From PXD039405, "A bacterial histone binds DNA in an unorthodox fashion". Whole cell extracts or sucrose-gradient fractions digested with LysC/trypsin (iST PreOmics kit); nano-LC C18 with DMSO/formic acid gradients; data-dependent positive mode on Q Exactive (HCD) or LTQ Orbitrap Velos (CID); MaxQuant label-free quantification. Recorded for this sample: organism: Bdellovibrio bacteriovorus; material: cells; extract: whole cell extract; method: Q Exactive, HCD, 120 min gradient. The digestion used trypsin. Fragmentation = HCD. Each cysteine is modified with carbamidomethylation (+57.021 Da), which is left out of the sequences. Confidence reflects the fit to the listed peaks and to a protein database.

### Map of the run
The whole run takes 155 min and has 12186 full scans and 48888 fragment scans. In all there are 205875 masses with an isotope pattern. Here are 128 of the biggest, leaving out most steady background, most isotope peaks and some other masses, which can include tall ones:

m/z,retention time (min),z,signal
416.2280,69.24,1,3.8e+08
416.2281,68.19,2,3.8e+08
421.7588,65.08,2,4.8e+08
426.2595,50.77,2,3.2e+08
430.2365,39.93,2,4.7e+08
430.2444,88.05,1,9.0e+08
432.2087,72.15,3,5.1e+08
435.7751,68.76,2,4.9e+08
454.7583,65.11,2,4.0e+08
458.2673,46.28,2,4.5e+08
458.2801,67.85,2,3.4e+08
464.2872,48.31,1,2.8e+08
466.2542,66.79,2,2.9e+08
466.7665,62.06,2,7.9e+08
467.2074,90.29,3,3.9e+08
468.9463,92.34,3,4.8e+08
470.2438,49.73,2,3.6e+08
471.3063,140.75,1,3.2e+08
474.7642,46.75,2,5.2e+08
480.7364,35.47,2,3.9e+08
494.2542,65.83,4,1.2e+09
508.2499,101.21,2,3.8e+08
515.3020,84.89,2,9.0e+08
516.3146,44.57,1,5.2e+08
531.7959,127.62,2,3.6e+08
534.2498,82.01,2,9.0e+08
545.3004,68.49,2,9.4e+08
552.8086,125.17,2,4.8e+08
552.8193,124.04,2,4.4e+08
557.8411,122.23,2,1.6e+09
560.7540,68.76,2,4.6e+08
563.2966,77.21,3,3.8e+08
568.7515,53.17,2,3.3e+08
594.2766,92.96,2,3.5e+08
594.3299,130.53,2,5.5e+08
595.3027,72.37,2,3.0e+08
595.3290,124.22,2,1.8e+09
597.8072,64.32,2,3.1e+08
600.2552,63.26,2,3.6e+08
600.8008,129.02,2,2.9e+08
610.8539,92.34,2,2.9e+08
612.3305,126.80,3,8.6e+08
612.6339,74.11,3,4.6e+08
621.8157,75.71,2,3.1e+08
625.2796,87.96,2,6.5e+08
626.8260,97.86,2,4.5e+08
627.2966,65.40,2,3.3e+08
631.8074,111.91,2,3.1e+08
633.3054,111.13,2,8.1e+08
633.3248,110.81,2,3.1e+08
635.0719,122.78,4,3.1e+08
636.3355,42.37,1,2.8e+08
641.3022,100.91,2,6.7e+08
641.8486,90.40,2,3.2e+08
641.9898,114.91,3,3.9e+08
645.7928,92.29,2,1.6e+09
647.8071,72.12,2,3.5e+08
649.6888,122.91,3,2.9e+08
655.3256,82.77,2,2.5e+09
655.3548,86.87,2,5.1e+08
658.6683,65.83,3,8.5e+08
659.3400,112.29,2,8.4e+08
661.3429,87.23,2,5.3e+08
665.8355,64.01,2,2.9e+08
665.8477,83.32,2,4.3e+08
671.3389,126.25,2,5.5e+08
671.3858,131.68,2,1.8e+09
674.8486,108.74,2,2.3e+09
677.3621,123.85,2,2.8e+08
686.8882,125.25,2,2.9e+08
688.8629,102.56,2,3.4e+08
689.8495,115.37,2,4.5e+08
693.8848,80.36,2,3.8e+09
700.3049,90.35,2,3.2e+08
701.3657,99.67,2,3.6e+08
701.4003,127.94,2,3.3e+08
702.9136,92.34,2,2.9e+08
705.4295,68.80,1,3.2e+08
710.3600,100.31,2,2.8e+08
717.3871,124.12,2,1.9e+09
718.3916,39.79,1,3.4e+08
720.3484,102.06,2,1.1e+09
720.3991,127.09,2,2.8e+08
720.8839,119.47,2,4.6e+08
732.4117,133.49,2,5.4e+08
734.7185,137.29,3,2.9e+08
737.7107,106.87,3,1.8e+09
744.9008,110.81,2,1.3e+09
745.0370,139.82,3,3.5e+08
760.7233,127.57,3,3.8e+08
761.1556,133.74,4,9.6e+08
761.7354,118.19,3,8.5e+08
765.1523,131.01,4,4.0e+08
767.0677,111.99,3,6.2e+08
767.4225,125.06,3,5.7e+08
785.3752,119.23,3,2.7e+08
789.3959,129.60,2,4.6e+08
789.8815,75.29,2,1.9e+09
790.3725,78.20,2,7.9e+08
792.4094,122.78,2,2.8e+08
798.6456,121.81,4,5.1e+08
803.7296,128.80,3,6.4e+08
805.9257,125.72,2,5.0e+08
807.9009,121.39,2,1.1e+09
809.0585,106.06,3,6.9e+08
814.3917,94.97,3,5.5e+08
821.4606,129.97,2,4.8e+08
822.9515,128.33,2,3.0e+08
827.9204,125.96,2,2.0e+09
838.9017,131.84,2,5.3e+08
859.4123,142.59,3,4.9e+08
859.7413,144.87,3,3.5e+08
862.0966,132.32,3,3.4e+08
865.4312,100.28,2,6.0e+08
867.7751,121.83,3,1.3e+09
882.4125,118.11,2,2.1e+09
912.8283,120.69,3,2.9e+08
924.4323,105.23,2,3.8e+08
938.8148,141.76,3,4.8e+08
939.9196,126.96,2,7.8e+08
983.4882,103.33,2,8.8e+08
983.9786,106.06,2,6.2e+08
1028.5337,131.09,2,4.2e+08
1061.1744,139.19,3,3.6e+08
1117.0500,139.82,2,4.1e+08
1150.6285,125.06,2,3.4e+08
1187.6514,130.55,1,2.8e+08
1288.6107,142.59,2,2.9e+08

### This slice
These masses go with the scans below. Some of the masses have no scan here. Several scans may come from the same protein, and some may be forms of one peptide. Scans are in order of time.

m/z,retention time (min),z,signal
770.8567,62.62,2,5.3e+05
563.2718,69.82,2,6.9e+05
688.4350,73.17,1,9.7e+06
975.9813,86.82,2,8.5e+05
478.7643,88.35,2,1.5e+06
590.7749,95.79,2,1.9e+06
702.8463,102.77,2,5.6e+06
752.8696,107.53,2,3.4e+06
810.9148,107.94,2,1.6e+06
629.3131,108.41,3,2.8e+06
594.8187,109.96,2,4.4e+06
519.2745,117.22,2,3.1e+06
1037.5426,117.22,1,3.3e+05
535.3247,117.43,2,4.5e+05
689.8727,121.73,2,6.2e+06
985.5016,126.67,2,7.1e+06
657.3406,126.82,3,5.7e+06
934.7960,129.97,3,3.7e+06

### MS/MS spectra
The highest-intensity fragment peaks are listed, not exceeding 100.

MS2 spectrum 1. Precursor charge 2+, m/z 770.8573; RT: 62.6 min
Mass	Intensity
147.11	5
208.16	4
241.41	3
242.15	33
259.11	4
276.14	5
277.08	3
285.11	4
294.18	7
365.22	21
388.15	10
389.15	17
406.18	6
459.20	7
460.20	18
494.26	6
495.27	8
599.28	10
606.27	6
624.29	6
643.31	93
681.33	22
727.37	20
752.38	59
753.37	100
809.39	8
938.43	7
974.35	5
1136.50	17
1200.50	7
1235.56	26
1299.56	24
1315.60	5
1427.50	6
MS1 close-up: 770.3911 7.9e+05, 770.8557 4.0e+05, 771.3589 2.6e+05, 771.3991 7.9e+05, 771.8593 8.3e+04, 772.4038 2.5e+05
Ranking:
#1 IQVDM(+15.99)EQYANTGR - high
Explained peaks: b(2) at 242.15, y(11)-CH4SO at 1235.56, y(11) at 1299.56, y(6) at 681.33, y(10)-CH4SO at 1136.50, y(7) at 809.39, y(8) at 938.43, y(10) at 1200.50

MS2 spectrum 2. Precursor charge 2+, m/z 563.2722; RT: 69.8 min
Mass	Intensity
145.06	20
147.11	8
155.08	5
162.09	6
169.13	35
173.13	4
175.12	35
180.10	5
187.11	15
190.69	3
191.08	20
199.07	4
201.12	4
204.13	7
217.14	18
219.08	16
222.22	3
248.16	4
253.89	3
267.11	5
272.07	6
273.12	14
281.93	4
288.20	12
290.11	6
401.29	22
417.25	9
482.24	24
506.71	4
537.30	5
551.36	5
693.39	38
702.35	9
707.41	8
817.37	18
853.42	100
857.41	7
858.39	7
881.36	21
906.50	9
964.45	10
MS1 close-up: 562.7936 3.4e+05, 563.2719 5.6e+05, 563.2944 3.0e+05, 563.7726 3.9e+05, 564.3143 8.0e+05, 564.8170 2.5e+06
Ranking:
#1 SGQCEYLLR - very high
Explained peaks: y(6) at 853.42, y(5) at 693.39, y(1) at 175.12, y(7)-H2O++ at 482.24, y(3) at 401.29, b(2) at 145.06, b(3) at 273.12, y(2) at 288.20, y(7)-NH3 at 964.45

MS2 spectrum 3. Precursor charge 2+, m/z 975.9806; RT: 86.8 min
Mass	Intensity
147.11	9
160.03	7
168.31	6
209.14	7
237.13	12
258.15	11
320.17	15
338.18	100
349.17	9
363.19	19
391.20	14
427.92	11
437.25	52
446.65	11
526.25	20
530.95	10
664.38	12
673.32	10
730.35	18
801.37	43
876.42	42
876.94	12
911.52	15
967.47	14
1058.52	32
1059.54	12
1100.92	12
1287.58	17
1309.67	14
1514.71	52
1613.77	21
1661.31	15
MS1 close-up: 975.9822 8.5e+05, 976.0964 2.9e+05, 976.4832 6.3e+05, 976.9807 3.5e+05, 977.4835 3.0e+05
Ranking:
#1 VTHVNLNDGTVAGFYSEK - very high
Explained peaks: b(3) at 338.18, y(14) at 1514.71, b(4) at 437.25, y(7) at 801.37, b(8)-NH3 at 876.42, y(10) at 1058.52, y(15) at 1613.77, y(4) at 526.25, y(3) at 363.19, y(6) at 730.35, y(12) at 1287.58, b(3)-H2O at 320.17, precursor-NH3++ at 967.47, internal-HV at 237.13, b(6) at 664.38, y(2)-H2O at 258.15, y(5) at 673.32, y(1) at 147.11, internal-HV-CO at 209.14

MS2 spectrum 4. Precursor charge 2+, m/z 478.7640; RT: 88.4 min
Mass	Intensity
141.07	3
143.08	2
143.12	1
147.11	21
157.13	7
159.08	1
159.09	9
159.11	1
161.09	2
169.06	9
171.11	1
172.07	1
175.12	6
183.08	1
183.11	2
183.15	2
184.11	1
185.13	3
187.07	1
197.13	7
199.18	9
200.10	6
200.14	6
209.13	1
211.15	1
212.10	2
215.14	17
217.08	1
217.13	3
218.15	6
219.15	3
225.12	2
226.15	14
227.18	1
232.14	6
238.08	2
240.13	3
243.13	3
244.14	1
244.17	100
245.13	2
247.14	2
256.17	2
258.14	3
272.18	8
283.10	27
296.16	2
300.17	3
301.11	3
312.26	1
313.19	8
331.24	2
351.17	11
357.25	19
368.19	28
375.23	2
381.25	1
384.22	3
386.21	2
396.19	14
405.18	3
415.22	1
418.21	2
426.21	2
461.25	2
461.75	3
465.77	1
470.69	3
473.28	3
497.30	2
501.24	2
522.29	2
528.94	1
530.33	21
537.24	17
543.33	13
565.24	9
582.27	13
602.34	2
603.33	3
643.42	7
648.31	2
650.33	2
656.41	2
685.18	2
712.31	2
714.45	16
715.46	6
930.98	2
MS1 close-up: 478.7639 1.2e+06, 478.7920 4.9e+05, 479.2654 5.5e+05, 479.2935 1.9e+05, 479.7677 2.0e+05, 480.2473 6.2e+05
Ranking:
#1 EGNIWIPK - very high
Explained peaks: y(2) at 244.17, b(3)-H2O at 283.10, y(1) at 147.11, y(3) at 357.25, b(4)-H2O at 396.19, y(2)-H2O at 226.15, b(5)-H2O at 582.27, y(4) at 543.33, b(2)-H2O at 169.06, imm. W at 159.09, internal-IW-CO at 272.18, b(3) at 301.11, internal-IW at 300.17, internal-IP-CO at 183.15, y(5) at 656.41, internal-GN at 172.07, internal-IP at 211.15, b(2) at 187.07, a(2) at 159.08

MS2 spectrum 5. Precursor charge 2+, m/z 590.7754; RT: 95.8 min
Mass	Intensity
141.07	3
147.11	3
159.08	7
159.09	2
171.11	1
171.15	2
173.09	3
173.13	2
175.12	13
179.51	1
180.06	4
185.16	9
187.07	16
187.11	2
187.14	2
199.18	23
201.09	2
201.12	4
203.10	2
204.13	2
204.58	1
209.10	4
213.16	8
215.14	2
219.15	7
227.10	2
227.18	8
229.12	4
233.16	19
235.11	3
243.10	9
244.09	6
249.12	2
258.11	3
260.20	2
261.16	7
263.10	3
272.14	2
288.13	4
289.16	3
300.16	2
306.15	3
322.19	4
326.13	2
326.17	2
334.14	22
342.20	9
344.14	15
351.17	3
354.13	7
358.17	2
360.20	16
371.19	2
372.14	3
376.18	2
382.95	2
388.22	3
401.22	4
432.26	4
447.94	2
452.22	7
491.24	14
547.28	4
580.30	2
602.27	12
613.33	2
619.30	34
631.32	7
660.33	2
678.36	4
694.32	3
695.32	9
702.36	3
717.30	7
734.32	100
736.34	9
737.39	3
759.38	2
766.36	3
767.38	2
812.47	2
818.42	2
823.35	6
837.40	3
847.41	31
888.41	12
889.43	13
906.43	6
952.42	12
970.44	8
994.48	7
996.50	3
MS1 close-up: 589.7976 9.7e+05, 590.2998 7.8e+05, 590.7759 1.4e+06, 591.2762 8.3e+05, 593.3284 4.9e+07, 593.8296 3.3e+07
Ranking:
#1 ADFIDQMANR - very high
Explained peaks: y(6) at 734.32, y(5) at 619.30, y(7) at 847.41, b(3) at 334.14, internal-FI-CO at 233.16, y(3) at 360.20, b(2) at 187.07, y(4) at 491.24, y(1) at 175.12, y(5)-NH3 at 602.27, y(6)-NH3 at 717.30, internal-FI at 261.16, a(2) at 159.08, y(8) at 994.48, internal-DQ at 244.09, internal-ID-CO at 201.12, internal-ID at 229.12, internal-DF-CO at 235.11, y(2) at 289.16, a(3) at 306.15, internal-DF at 263.10, internal-DFI at 376.18, y(2)-NH3 at 272.14

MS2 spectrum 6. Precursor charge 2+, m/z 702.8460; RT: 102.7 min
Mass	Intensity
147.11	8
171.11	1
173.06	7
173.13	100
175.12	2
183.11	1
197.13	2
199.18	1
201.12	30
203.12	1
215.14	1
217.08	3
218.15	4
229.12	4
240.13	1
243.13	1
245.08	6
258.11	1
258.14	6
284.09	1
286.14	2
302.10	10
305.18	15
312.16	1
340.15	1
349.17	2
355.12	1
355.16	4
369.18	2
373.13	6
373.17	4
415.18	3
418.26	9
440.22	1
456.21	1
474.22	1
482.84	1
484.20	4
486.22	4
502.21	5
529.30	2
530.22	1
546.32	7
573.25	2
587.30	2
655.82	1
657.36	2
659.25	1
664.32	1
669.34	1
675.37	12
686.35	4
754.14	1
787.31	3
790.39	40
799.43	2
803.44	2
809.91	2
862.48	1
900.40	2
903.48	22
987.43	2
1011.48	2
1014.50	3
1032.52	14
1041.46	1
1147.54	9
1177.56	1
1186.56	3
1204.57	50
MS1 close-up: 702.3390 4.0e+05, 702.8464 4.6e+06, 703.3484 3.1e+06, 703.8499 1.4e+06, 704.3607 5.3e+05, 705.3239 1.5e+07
Ranking:
#1 SLGDEIDEQLSAK - very high
Explained peaks: a(2) at 173.13, y(11) at 1204.57, y(7) at 790.39, b(2) at 201.12, y(8) at 903.48, y(3) at 305.18, y(9) at 1032.52, y(6) at 675.37, internal-GDE at 302.10, y(10) at 1147.54, y(4) at 418.26, y(1) at 147.11, y(5) at 546.32, internal-GD at 173.06, internal-DE at 245.08, b(3) at 258.14, b(5) at 502.21, y(2) at 218.15, internal-IDEQ at 486.22, b(4) at 373.17, b(5)-H2O at 484.20, internal-ID at 229.12, b(4)-H2O at 355.16, internal-LGDE at 415.18, y(11)-H2O at 1186.56, internal-DE-CO at 217.08, y(9)-H2O at 1014.50, internal-LGD at 286.14, b(9) at 987.43, internal-EQ at 258.11, internal-LG at 171.11, internal-EI at 243.13, internal-GDE-H2O at 284.09, internal-EI-CO at 215.14, b(2)-H2O at 183.11, a(5) at 474.22, b(3)-H2O at 240.13

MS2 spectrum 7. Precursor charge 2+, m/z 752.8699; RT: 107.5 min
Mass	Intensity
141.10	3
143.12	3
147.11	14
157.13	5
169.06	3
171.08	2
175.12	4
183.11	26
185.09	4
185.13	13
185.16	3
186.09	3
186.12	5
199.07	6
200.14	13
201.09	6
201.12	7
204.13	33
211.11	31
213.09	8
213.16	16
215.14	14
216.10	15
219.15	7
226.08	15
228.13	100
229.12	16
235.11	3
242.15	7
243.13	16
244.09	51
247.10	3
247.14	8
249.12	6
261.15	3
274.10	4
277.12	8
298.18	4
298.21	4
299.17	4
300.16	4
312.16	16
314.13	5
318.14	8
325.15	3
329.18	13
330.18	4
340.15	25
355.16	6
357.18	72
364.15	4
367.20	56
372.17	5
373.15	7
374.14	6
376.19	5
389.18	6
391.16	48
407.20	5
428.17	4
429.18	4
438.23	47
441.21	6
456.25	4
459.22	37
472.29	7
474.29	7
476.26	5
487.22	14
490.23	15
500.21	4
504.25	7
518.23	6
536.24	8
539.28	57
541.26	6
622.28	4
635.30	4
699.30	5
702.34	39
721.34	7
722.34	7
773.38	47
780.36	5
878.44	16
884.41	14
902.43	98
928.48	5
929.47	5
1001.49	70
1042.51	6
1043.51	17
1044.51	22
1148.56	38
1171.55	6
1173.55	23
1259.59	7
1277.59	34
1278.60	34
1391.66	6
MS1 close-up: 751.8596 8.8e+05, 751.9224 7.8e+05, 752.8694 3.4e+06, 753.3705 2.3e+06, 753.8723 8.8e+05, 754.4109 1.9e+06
Ranking:
#1 INEFVEAYTAYGK - very high
Explained peaks: b(2) at 228.13, y(8) at 902.43, b(3) at 357.18, y(9) at 1001.49, y(5) at 539.28, y(3) at 367.20, internal-NE at 244.09, internal-NEF at 391.16, y(4) at 438.23, y(7) at 773.38, y(6) at 702.34, y(10) at 1148.56, y(11) isotope at 1278.60, y(11) at 1277.59, y(2) at 204.13, b(2)-NH3 at 211.11, b(3)-NH3 at 340.15, internal-VE at 229.12, internal-NEFV at 490.23, internal-NE-H2O at 226.08, internal-NE-CO at 216.10, y(8)-H2O at 884.41, b(4)-NH3 at 487.22, y(1) at 147.11, a(2) at 200.14, a(3) at 329.18, internal-EF at 277.12, internal-FV at 247.14, internal-VE-CO at 201.12, y(11)-H2O at 1259.59, internal-NEF-H2O at 373.15, b(4) at 504.25, internal-FV-CO at 219.15, y(12) at 1391.66, internal-EF-CO at 249.12, internal-EA at 201.09, internal-EFV at 376.19, y(2)-H2O at 186.12, internal-EAY at 364.15, internal-VEA at 300.16, internal-AY at 235.11

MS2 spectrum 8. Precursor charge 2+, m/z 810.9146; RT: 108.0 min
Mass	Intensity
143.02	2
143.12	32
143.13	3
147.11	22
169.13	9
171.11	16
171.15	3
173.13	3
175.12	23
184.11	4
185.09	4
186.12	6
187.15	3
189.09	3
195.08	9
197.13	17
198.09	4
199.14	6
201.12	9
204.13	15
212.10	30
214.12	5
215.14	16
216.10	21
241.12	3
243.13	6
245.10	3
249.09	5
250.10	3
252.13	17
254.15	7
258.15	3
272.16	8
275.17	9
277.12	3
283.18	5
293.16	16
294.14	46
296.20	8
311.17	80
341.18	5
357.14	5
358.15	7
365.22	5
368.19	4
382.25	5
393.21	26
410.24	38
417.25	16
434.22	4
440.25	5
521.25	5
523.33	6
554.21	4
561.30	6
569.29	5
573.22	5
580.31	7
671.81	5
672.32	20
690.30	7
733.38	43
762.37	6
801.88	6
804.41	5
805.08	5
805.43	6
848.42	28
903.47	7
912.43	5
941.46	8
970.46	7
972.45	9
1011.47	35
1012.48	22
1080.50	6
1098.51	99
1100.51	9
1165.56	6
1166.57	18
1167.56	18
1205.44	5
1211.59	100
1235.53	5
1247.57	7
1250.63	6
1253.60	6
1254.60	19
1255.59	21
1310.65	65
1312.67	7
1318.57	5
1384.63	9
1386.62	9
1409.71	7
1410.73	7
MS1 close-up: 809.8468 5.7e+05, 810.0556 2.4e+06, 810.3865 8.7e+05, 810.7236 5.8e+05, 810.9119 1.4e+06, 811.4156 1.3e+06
Ranking:
#1 NPVVLSYDATGLTDR - very high
Explained peaks: y(11) at 1211.59, y(10) at 1098.51, b(3) at 311.17, y(12) at 1310.65, b(3)-NH3 at 294.14, y(7) at 733.38, b(4) at 410.24, y(9) at 1011.47, internal-GL-CO at 143.12, b(2) at 212.10, y(8) at 848.42, b(4)-NH3 at 393.21, y(1) at 175.12, internal-PV at 197.13, b(3)-H2O at 293.16, internal-LT at 215.14, internal-GL at 171.11, internal-LS at 201.12, internal-PV-CO at 169.13, b(2)-NH3 at 195.08, internal-PVV at 296.20, internal-TGL at 272.16, b(9)-H2O at 941.46, internal-TGL-H2O at 254.15, y(10)-H2O at 1080.50, b(5) at 523.33, y(5) at 561.30, internal-VV at 199.14, a(3) at 283.18, a(4) at 382.25, a(2) at 184.11, internal-VV-CO at 171.15, internal-LT-CO at 187.15, internal-LS-CO at 173.13

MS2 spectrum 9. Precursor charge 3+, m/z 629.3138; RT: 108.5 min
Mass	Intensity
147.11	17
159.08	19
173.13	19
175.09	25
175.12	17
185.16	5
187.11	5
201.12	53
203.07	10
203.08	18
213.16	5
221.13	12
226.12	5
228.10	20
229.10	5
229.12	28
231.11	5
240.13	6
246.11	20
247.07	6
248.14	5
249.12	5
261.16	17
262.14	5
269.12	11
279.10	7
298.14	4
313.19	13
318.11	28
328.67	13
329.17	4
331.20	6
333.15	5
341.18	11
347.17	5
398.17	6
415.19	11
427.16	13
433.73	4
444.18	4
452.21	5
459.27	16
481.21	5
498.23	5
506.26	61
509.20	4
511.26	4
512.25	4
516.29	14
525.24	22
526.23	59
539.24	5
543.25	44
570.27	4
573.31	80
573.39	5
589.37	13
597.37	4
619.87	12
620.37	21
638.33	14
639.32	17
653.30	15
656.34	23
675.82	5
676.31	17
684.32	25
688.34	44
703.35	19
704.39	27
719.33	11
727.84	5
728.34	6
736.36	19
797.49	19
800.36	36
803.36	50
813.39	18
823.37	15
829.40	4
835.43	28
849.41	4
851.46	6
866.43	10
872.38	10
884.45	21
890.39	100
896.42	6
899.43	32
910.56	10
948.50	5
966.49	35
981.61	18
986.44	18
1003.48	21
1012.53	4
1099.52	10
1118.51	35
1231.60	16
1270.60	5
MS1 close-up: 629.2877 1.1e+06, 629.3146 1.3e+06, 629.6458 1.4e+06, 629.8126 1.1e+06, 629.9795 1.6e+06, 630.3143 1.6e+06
Ranking: no confident match

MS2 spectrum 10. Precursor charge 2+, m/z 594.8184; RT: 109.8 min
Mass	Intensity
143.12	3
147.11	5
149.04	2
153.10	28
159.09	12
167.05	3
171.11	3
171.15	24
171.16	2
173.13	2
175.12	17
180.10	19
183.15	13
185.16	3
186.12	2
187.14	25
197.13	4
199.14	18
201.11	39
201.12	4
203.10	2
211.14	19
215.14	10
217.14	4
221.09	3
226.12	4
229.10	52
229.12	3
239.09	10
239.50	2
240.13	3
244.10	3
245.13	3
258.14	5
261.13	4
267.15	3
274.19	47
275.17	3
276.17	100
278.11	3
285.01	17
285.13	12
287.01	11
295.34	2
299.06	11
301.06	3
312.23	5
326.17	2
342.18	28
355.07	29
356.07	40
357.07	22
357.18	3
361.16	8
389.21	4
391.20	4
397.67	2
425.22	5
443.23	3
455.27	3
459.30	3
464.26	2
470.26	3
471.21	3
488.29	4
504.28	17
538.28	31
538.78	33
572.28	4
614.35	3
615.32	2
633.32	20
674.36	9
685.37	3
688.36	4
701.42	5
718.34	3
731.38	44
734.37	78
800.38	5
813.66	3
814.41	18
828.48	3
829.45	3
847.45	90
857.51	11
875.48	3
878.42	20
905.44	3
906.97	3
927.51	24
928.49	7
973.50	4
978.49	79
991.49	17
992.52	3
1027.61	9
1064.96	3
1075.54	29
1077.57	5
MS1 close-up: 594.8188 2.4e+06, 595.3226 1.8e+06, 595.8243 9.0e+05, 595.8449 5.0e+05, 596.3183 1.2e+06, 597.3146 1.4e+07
Ranking:
#1 IPMLTELDTR - very high
Explained peaks: y(2) at 276.17, y(7) at 847.45, y(8) at 978.49, y(6) at 734.37, internal-PM at 229.10, internal-PM-CO at 201.11, y(9)++ isotope at 538.78, y(9)++ at 538.28, y(9) at 1075.54, b(3) at 342.18, internal-LT-CO at 187.14, y(5) at 633.32, b(2) at 211.14, y(1) at 175.12, y(4) at 504.28, a(2) at 183.15, internal-LT at 215.14, internal-LT-H2O at 197.13, internal-ML-CO at 217.14, y(3) at 391.20, internal-PMLT at 443.23, internal-ML at 245.13, b(4) at 455.27

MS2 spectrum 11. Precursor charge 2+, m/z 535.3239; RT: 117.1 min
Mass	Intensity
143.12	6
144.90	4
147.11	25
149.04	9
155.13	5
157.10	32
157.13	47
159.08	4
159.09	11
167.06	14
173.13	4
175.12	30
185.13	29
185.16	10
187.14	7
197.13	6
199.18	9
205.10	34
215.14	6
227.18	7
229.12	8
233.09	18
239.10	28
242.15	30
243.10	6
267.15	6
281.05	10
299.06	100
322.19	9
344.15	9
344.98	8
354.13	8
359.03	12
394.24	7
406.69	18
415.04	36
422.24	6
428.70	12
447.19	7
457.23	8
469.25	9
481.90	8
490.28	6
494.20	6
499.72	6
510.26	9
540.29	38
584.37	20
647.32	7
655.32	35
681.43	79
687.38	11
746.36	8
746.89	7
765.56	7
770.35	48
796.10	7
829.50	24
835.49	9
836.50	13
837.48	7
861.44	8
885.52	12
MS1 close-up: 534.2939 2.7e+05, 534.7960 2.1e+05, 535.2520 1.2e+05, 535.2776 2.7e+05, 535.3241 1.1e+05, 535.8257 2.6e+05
Ranking:
#1 ALGFPPNILK - moderate
Explained peaks: y(6) at 681.43, a(2) at 157.13, b(3) at 242.15, b(2) at 185.13, y(1) at 147.11, y(5) at 584.37, y(8) at 885.52, internal-PPNI at 422.24

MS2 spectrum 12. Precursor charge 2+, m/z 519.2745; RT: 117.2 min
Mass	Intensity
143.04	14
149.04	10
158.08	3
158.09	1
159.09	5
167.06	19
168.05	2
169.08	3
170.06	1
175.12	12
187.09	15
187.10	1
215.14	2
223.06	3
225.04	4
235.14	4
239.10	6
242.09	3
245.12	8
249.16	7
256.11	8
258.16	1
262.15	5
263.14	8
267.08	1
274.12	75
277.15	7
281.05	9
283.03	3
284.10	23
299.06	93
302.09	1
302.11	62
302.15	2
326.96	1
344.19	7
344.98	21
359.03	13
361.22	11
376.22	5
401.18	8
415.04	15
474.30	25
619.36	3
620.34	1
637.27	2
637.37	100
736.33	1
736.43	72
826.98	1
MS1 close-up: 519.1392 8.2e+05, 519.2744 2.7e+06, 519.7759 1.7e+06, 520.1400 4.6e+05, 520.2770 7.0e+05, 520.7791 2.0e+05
Ranking:
#1 DWVYIVSR - very high
Explained peaks: y(5) at 637.37, a(2) at 274.12, y(6) at 736.43, b(2) at 302.11, y(4) at 474.30, b(2)-H2O at 284.10, y(1) at 175.12, y(3) at 361.22, y(2)-NH3 at 245.12, b(3) at 401.18, internal-VY at 263.14, y(3)-NH3 at 344.19, internal-YI at 277.15, internal-YI-CO at 249.16, y(2) at 262.15, internal-VYI at 376.22, imm. W at 159.09, internal-VY-CO at 235.14, y(5)-H2O at 619.36, y(5)-NH3 at 620.34, y(1)-NH3 at 158.09

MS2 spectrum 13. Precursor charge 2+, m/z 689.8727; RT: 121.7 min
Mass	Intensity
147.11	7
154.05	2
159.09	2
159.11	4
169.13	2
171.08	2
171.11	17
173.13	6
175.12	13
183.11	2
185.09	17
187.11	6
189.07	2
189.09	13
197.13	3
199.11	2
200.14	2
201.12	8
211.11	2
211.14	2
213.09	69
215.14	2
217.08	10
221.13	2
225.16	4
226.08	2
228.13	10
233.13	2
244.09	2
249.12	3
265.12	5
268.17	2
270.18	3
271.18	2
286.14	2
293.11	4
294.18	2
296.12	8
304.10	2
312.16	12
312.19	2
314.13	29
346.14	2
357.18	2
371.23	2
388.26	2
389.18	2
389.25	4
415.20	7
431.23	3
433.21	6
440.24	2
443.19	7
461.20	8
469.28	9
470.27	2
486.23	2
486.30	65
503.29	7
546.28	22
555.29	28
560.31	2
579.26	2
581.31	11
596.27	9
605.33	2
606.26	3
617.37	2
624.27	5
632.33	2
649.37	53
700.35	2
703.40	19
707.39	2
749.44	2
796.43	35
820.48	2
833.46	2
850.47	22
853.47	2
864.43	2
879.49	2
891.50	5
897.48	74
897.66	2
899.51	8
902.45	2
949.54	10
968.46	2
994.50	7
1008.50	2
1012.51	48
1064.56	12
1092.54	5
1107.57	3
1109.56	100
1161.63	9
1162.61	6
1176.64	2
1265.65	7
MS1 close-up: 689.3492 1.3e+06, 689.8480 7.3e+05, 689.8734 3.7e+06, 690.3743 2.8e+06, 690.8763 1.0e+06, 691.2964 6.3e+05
Ranking:
#1 LGVPDTFYPTLR - very high
Explained peaks: y(9) at 1109.56, y(7) at 897.48, internal-PD at 213.09, y(4) at 486.30, y(5) at 649.37, y(8) at 1012.51, y(6) at 796.43, internal-PDT at 314.13, y(9)++ at 555.29, y(9)-H2O++ at 546.28, b(2) at 171.11, internal-PD-CO at 185.09, y(1) at 175.12, internal-DT-CO at 189.09, internal-VPD at 312.16, internal-DT at 217.08, y(4)-NH3 at 469.28, internal-PDT-H2O at 296.12, internal-PDTF at 461.20, y(8)-H2O at 994.50, y(11) at 1265.65, internal-PDTFY at 624.27, y(9)-NH3 at 1092.54, y(3) at 389.25, b(3) at 270.18, internal-TF at 249.12, internal-VP at 197.13, y(5)-NH3 at 632.33, y(7)-H2O++ at 440.24, internal-TF-CO at 221.13, internal-TL at 215.14, internal-PT at 199.11, internal-VP-CO at 169.13, y(2)-NH3 at 271.18

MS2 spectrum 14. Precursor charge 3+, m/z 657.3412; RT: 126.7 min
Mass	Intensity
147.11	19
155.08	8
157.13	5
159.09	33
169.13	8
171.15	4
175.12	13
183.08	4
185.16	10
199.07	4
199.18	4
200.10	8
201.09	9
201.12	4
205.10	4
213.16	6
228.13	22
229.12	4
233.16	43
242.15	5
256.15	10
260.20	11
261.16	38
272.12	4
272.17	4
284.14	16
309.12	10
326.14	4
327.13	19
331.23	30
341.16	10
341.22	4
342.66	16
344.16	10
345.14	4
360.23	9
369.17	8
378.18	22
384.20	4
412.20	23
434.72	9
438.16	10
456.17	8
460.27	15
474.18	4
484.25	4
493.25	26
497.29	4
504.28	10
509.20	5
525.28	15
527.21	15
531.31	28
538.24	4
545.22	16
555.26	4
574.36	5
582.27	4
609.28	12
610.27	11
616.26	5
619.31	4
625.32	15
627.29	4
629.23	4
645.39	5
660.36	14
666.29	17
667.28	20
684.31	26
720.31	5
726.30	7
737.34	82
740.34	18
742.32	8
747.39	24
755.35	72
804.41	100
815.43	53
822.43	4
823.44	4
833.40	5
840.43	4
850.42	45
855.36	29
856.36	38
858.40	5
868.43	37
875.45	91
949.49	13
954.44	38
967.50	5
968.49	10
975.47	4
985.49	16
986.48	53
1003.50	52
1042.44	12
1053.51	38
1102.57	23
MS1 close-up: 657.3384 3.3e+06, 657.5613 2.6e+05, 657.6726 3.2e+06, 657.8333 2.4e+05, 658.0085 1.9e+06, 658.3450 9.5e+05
Ranking:
#1 QGGTPWGALVQAGSEAEALK - high
Explained peaks: y(8) at 804.41, y(9) at 875.45, b(8)-H2O at 737.34, b(8) at 755.35, y(10)-NH3 at 986.48, y(10) at 1003.50, b(9)-H2O at 850.42, b(9) at 868.43, imm. W at 159.09, y(3) at 331.23, y(5) at 531.31, y(10)-H2O++ at 493.25, b(7) at 684.31, y(7) at 747.39, internal-PWGA at 412.20, y(11) at 1102.57, internal-VQ at 228.13, b(7)-NH3 at 667.28, y(1) at 147.11, b(4)-NH3 at 327.13, y(10)-H2O at 985.49, internal-PW at 284.14, y(4) at 460.27, internal-PWGAL at 525.28, y(6) at 660.36, b(10)-H2O at 949.49, b(6)-H2O at 609.28, y(2) at 260.20, b(6)-NH3 at 610.27, internal-PWG at 341.16, internal-PW-CO at 256.15, b(4) at 344.16, internal-LV-CO at 185.16, internal-EA at 201.09, internal-QA at 200.10, internal-LV at 213.16, internal-GAL at 242.15, b(10) at 967.50, internal-LVQ at 341.22, b(6) at 627.29, internal-AEA at 272.12, internal-EA-H2O at 183.08, internal-AGSE at 345.14, a(9) at 840.43, b(4)-H2O at 326.14

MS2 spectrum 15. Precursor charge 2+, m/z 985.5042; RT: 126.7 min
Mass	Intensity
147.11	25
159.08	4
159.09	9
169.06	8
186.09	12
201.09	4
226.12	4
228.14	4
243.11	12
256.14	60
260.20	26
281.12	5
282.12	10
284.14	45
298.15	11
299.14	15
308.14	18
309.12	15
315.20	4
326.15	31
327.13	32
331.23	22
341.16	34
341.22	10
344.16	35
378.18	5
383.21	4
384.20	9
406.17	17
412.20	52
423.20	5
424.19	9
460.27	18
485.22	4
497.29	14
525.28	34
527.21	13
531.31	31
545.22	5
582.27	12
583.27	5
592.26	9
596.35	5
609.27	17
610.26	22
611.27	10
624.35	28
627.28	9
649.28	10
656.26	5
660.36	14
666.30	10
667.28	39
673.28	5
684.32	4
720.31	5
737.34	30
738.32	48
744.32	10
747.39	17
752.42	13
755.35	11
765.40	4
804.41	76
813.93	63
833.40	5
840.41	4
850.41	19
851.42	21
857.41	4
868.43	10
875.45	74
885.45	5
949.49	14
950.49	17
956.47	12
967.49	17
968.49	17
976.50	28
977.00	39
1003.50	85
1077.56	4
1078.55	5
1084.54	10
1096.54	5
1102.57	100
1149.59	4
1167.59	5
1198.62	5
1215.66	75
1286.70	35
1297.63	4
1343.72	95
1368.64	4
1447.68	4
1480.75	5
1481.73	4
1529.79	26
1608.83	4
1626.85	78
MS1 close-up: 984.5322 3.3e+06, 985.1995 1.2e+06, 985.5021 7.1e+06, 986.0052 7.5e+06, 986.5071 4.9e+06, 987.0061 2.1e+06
The same neutral mass as scan 14, at another charge and at about the same time. The peaks in common include scan 14's y(4), y(5), y(6), y(7), y(8), y(9), y(10) and y(11).
Ranking:
#1 QGGTPWGALVQAGSEAEALK - very high
Explained peaks: y(11) at 1102.57, y(14) at 1343.72, y(10) at 1003.50, y(16) at 1626.85, y(8) at 804.41, y(12) at 1215.66, y(9) at 875.45, y(16)++ at 813.93, internal-PW-CO at 256.14, internal-PWGA at 412.20, b(8)-NH3 at 738.32, internal-PW at 284.14, precursor-NH3++ at 977.00, b(7)-NH3 at 667.28, b(4) at 344.16, y(13) at 1286.70, internal-PWGAL at 525.28, internal-PWG at 341.16, b(4)-NH3 at 327.13, b(4)-H2O at 326.15, y(5) at 531.31, b(8)-H2O at 737.34, precursor-H2O++ at 976.50, internal-PWGALV at 624.35, y(15) at 1529.79, y(2) at 260.20, y(1) at 147.11, y(3) at 331.23, b(6)-NH3 at 610.26, b(9)-H2O at 850.41, y(4) at 460.27, b(10) isotope at 968.49, b(10) at 967.49, b(6)-H2O at 609.27, y(7) at 747.39, b(10)-H2O at 949.49, y(6) at 660.36, b(3) at 243.11, b(2) at 186.09, b(8) at 755.35, b(9) at 868.43, b(7)-H2O at 666.30, internal-LVQ at 341.22, b(6) at 627.28, imm. W at 159.09, b(5)-NH3 at 424.19, b(2)-NH3 at 169.06, b(5)-H2O at 423.20, b(11)-H2O isotope at 1078.55, internal-GT at 159.08, b(7) at 684.32, y(16)-H2O at 1608.83, internal-EA at 201.09, y(15)++ at 765.40, b(11)-H2O at 1077.56, internal-VQ at 228.14

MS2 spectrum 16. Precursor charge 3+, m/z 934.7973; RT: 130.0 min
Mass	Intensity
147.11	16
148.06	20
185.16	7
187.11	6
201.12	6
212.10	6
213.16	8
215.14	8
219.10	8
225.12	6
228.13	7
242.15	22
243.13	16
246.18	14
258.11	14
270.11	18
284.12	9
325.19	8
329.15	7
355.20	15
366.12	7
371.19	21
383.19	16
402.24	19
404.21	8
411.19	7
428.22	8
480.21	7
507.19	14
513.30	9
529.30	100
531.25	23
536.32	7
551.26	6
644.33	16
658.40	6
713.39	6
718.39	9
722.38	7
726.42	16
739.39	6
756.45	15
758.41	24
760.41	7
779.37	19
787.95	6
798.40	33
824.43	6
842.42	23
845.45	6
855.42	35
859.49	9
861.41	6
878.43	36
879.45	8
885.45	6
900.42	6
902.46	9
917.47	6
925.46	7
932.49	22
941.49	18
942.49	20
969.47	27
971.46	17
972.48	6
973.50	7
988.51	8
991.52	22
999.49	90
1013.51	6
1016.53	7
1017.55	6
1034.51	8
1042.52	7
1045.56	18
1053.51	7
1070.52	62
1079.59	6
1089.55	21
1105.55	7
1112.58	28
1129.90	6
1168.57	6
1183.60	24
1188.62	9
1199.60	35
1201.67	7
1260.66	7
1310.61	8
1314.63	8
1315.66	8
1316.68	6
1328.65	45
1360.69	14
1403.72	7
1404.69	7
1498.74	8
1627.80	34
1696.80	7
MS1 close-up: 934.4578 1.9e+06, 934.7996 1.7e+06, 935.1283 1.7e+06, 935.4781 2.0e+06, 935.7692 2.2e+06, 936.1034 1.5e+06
Ranking:
#1 SSVQEILAYNPDGIMLTNGPGDPADVK selected as M+1 - very high
Explained peaks: y(5) at 529.30, y(11) at 1070.52, y(9) at 855.42, y(8) at 798.40, y(10) at 969.47, y(12) at 1183.60, b(5) at 531.25, b(9) at 991.52, internal-QEI at 371.19, internal-PDG at 270.11, internal-PDGI at 383.19, b(6) at 644.33, y(1) at 147.11, y(2) at 246.18, internal-DPA at 284.12, y(13) at 1314.63, y(9)++ at 428.22, y(17) at 1696.80, b(10) at 1105.55, b(9)-H2O at 973.50, b(7)-H2O at 739.39, internal-GPG at 212.10

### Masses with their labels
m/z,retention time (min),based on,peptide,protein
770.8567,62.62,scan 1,IQVDM(+15.99)EQYANTGR,Peptidase C1A papain C-terminal domain-containing protein (Q6MIB8)
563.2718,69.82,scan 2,SGQCEYLLR,Peptidase C1A papain C-terminal domain-containing protein (Q6MIB8)
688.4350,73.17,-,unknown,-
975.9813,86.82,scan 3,VTHVNLNDGTVAGFYSEK,carA
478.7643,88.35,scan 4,EGNIWIPK,Peptidase C1A papain C-terminal domain-containing protein (Q6MIB8)
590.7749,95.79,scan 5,ADFIDQMANR,Peptidase C1A papain C-terminal domain-containing protein (Q6MIB8)
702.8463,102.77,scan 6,SLGDEIDEQLSAK,Peptidase C1A papain C-terminal domain-containing protein (Q6MIB8)
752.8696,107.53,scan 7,INEFVEAYTAYGK,Peptidase C1A papain C-terminal domain-containing protein (Q6MIB8)
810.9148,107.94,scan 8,NPVVLSYDATGLTDR,Peptidase C1A papain C-terminal domain-containing protein (Q6MIB8)
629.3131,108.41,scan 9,unknown,-
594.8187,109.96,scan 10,IPMLTELDTR,carA
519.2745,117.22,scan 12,DWVYIVSR,carA
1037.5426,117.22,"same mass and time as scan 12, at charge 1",DWVYIVSR,carA
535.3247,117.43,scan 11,ALGFPPNILK (uncertain),"Peptidase C1A papain C-terminal domain-containing protein (Q6MIB8), if the peptide is right"
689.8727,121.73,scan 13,LGVPDTFYPTLR,Peptidase C1A papain C-terminal domain-containing protein (Q6MIB8)
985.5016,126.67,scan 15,QGGTPWGALVQAGSEAEALK,carA
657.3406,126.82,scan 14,QGGTPWGALVQAGSEAEALK,carA
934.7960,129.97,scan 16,SSVQEILAYNPDGIMLTNGPGDPADVK selected as M+1,carA

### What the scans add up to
- Scans 1, 2, 4, 5, 6, 7, 8 and 13: 8 peptides of Peptidase C1A papain C-terminal domain-containing protein (Bd3247, Q6MIB8). These scans cover residues 66-77, 88-113, 295-304, 326-353, 375-383 and 401-408 of its 422 residues. Scan 11 may belong here too.
- Scans 3, 10, 12, 14, 15 and 16: 5 peptides of Carbamoyl phosphate synthase small chain (carA, Q6MPJ7). These scans cover residues 100-109, 117-136, 151-158, 203-229 and 306-323 of its 354 residues.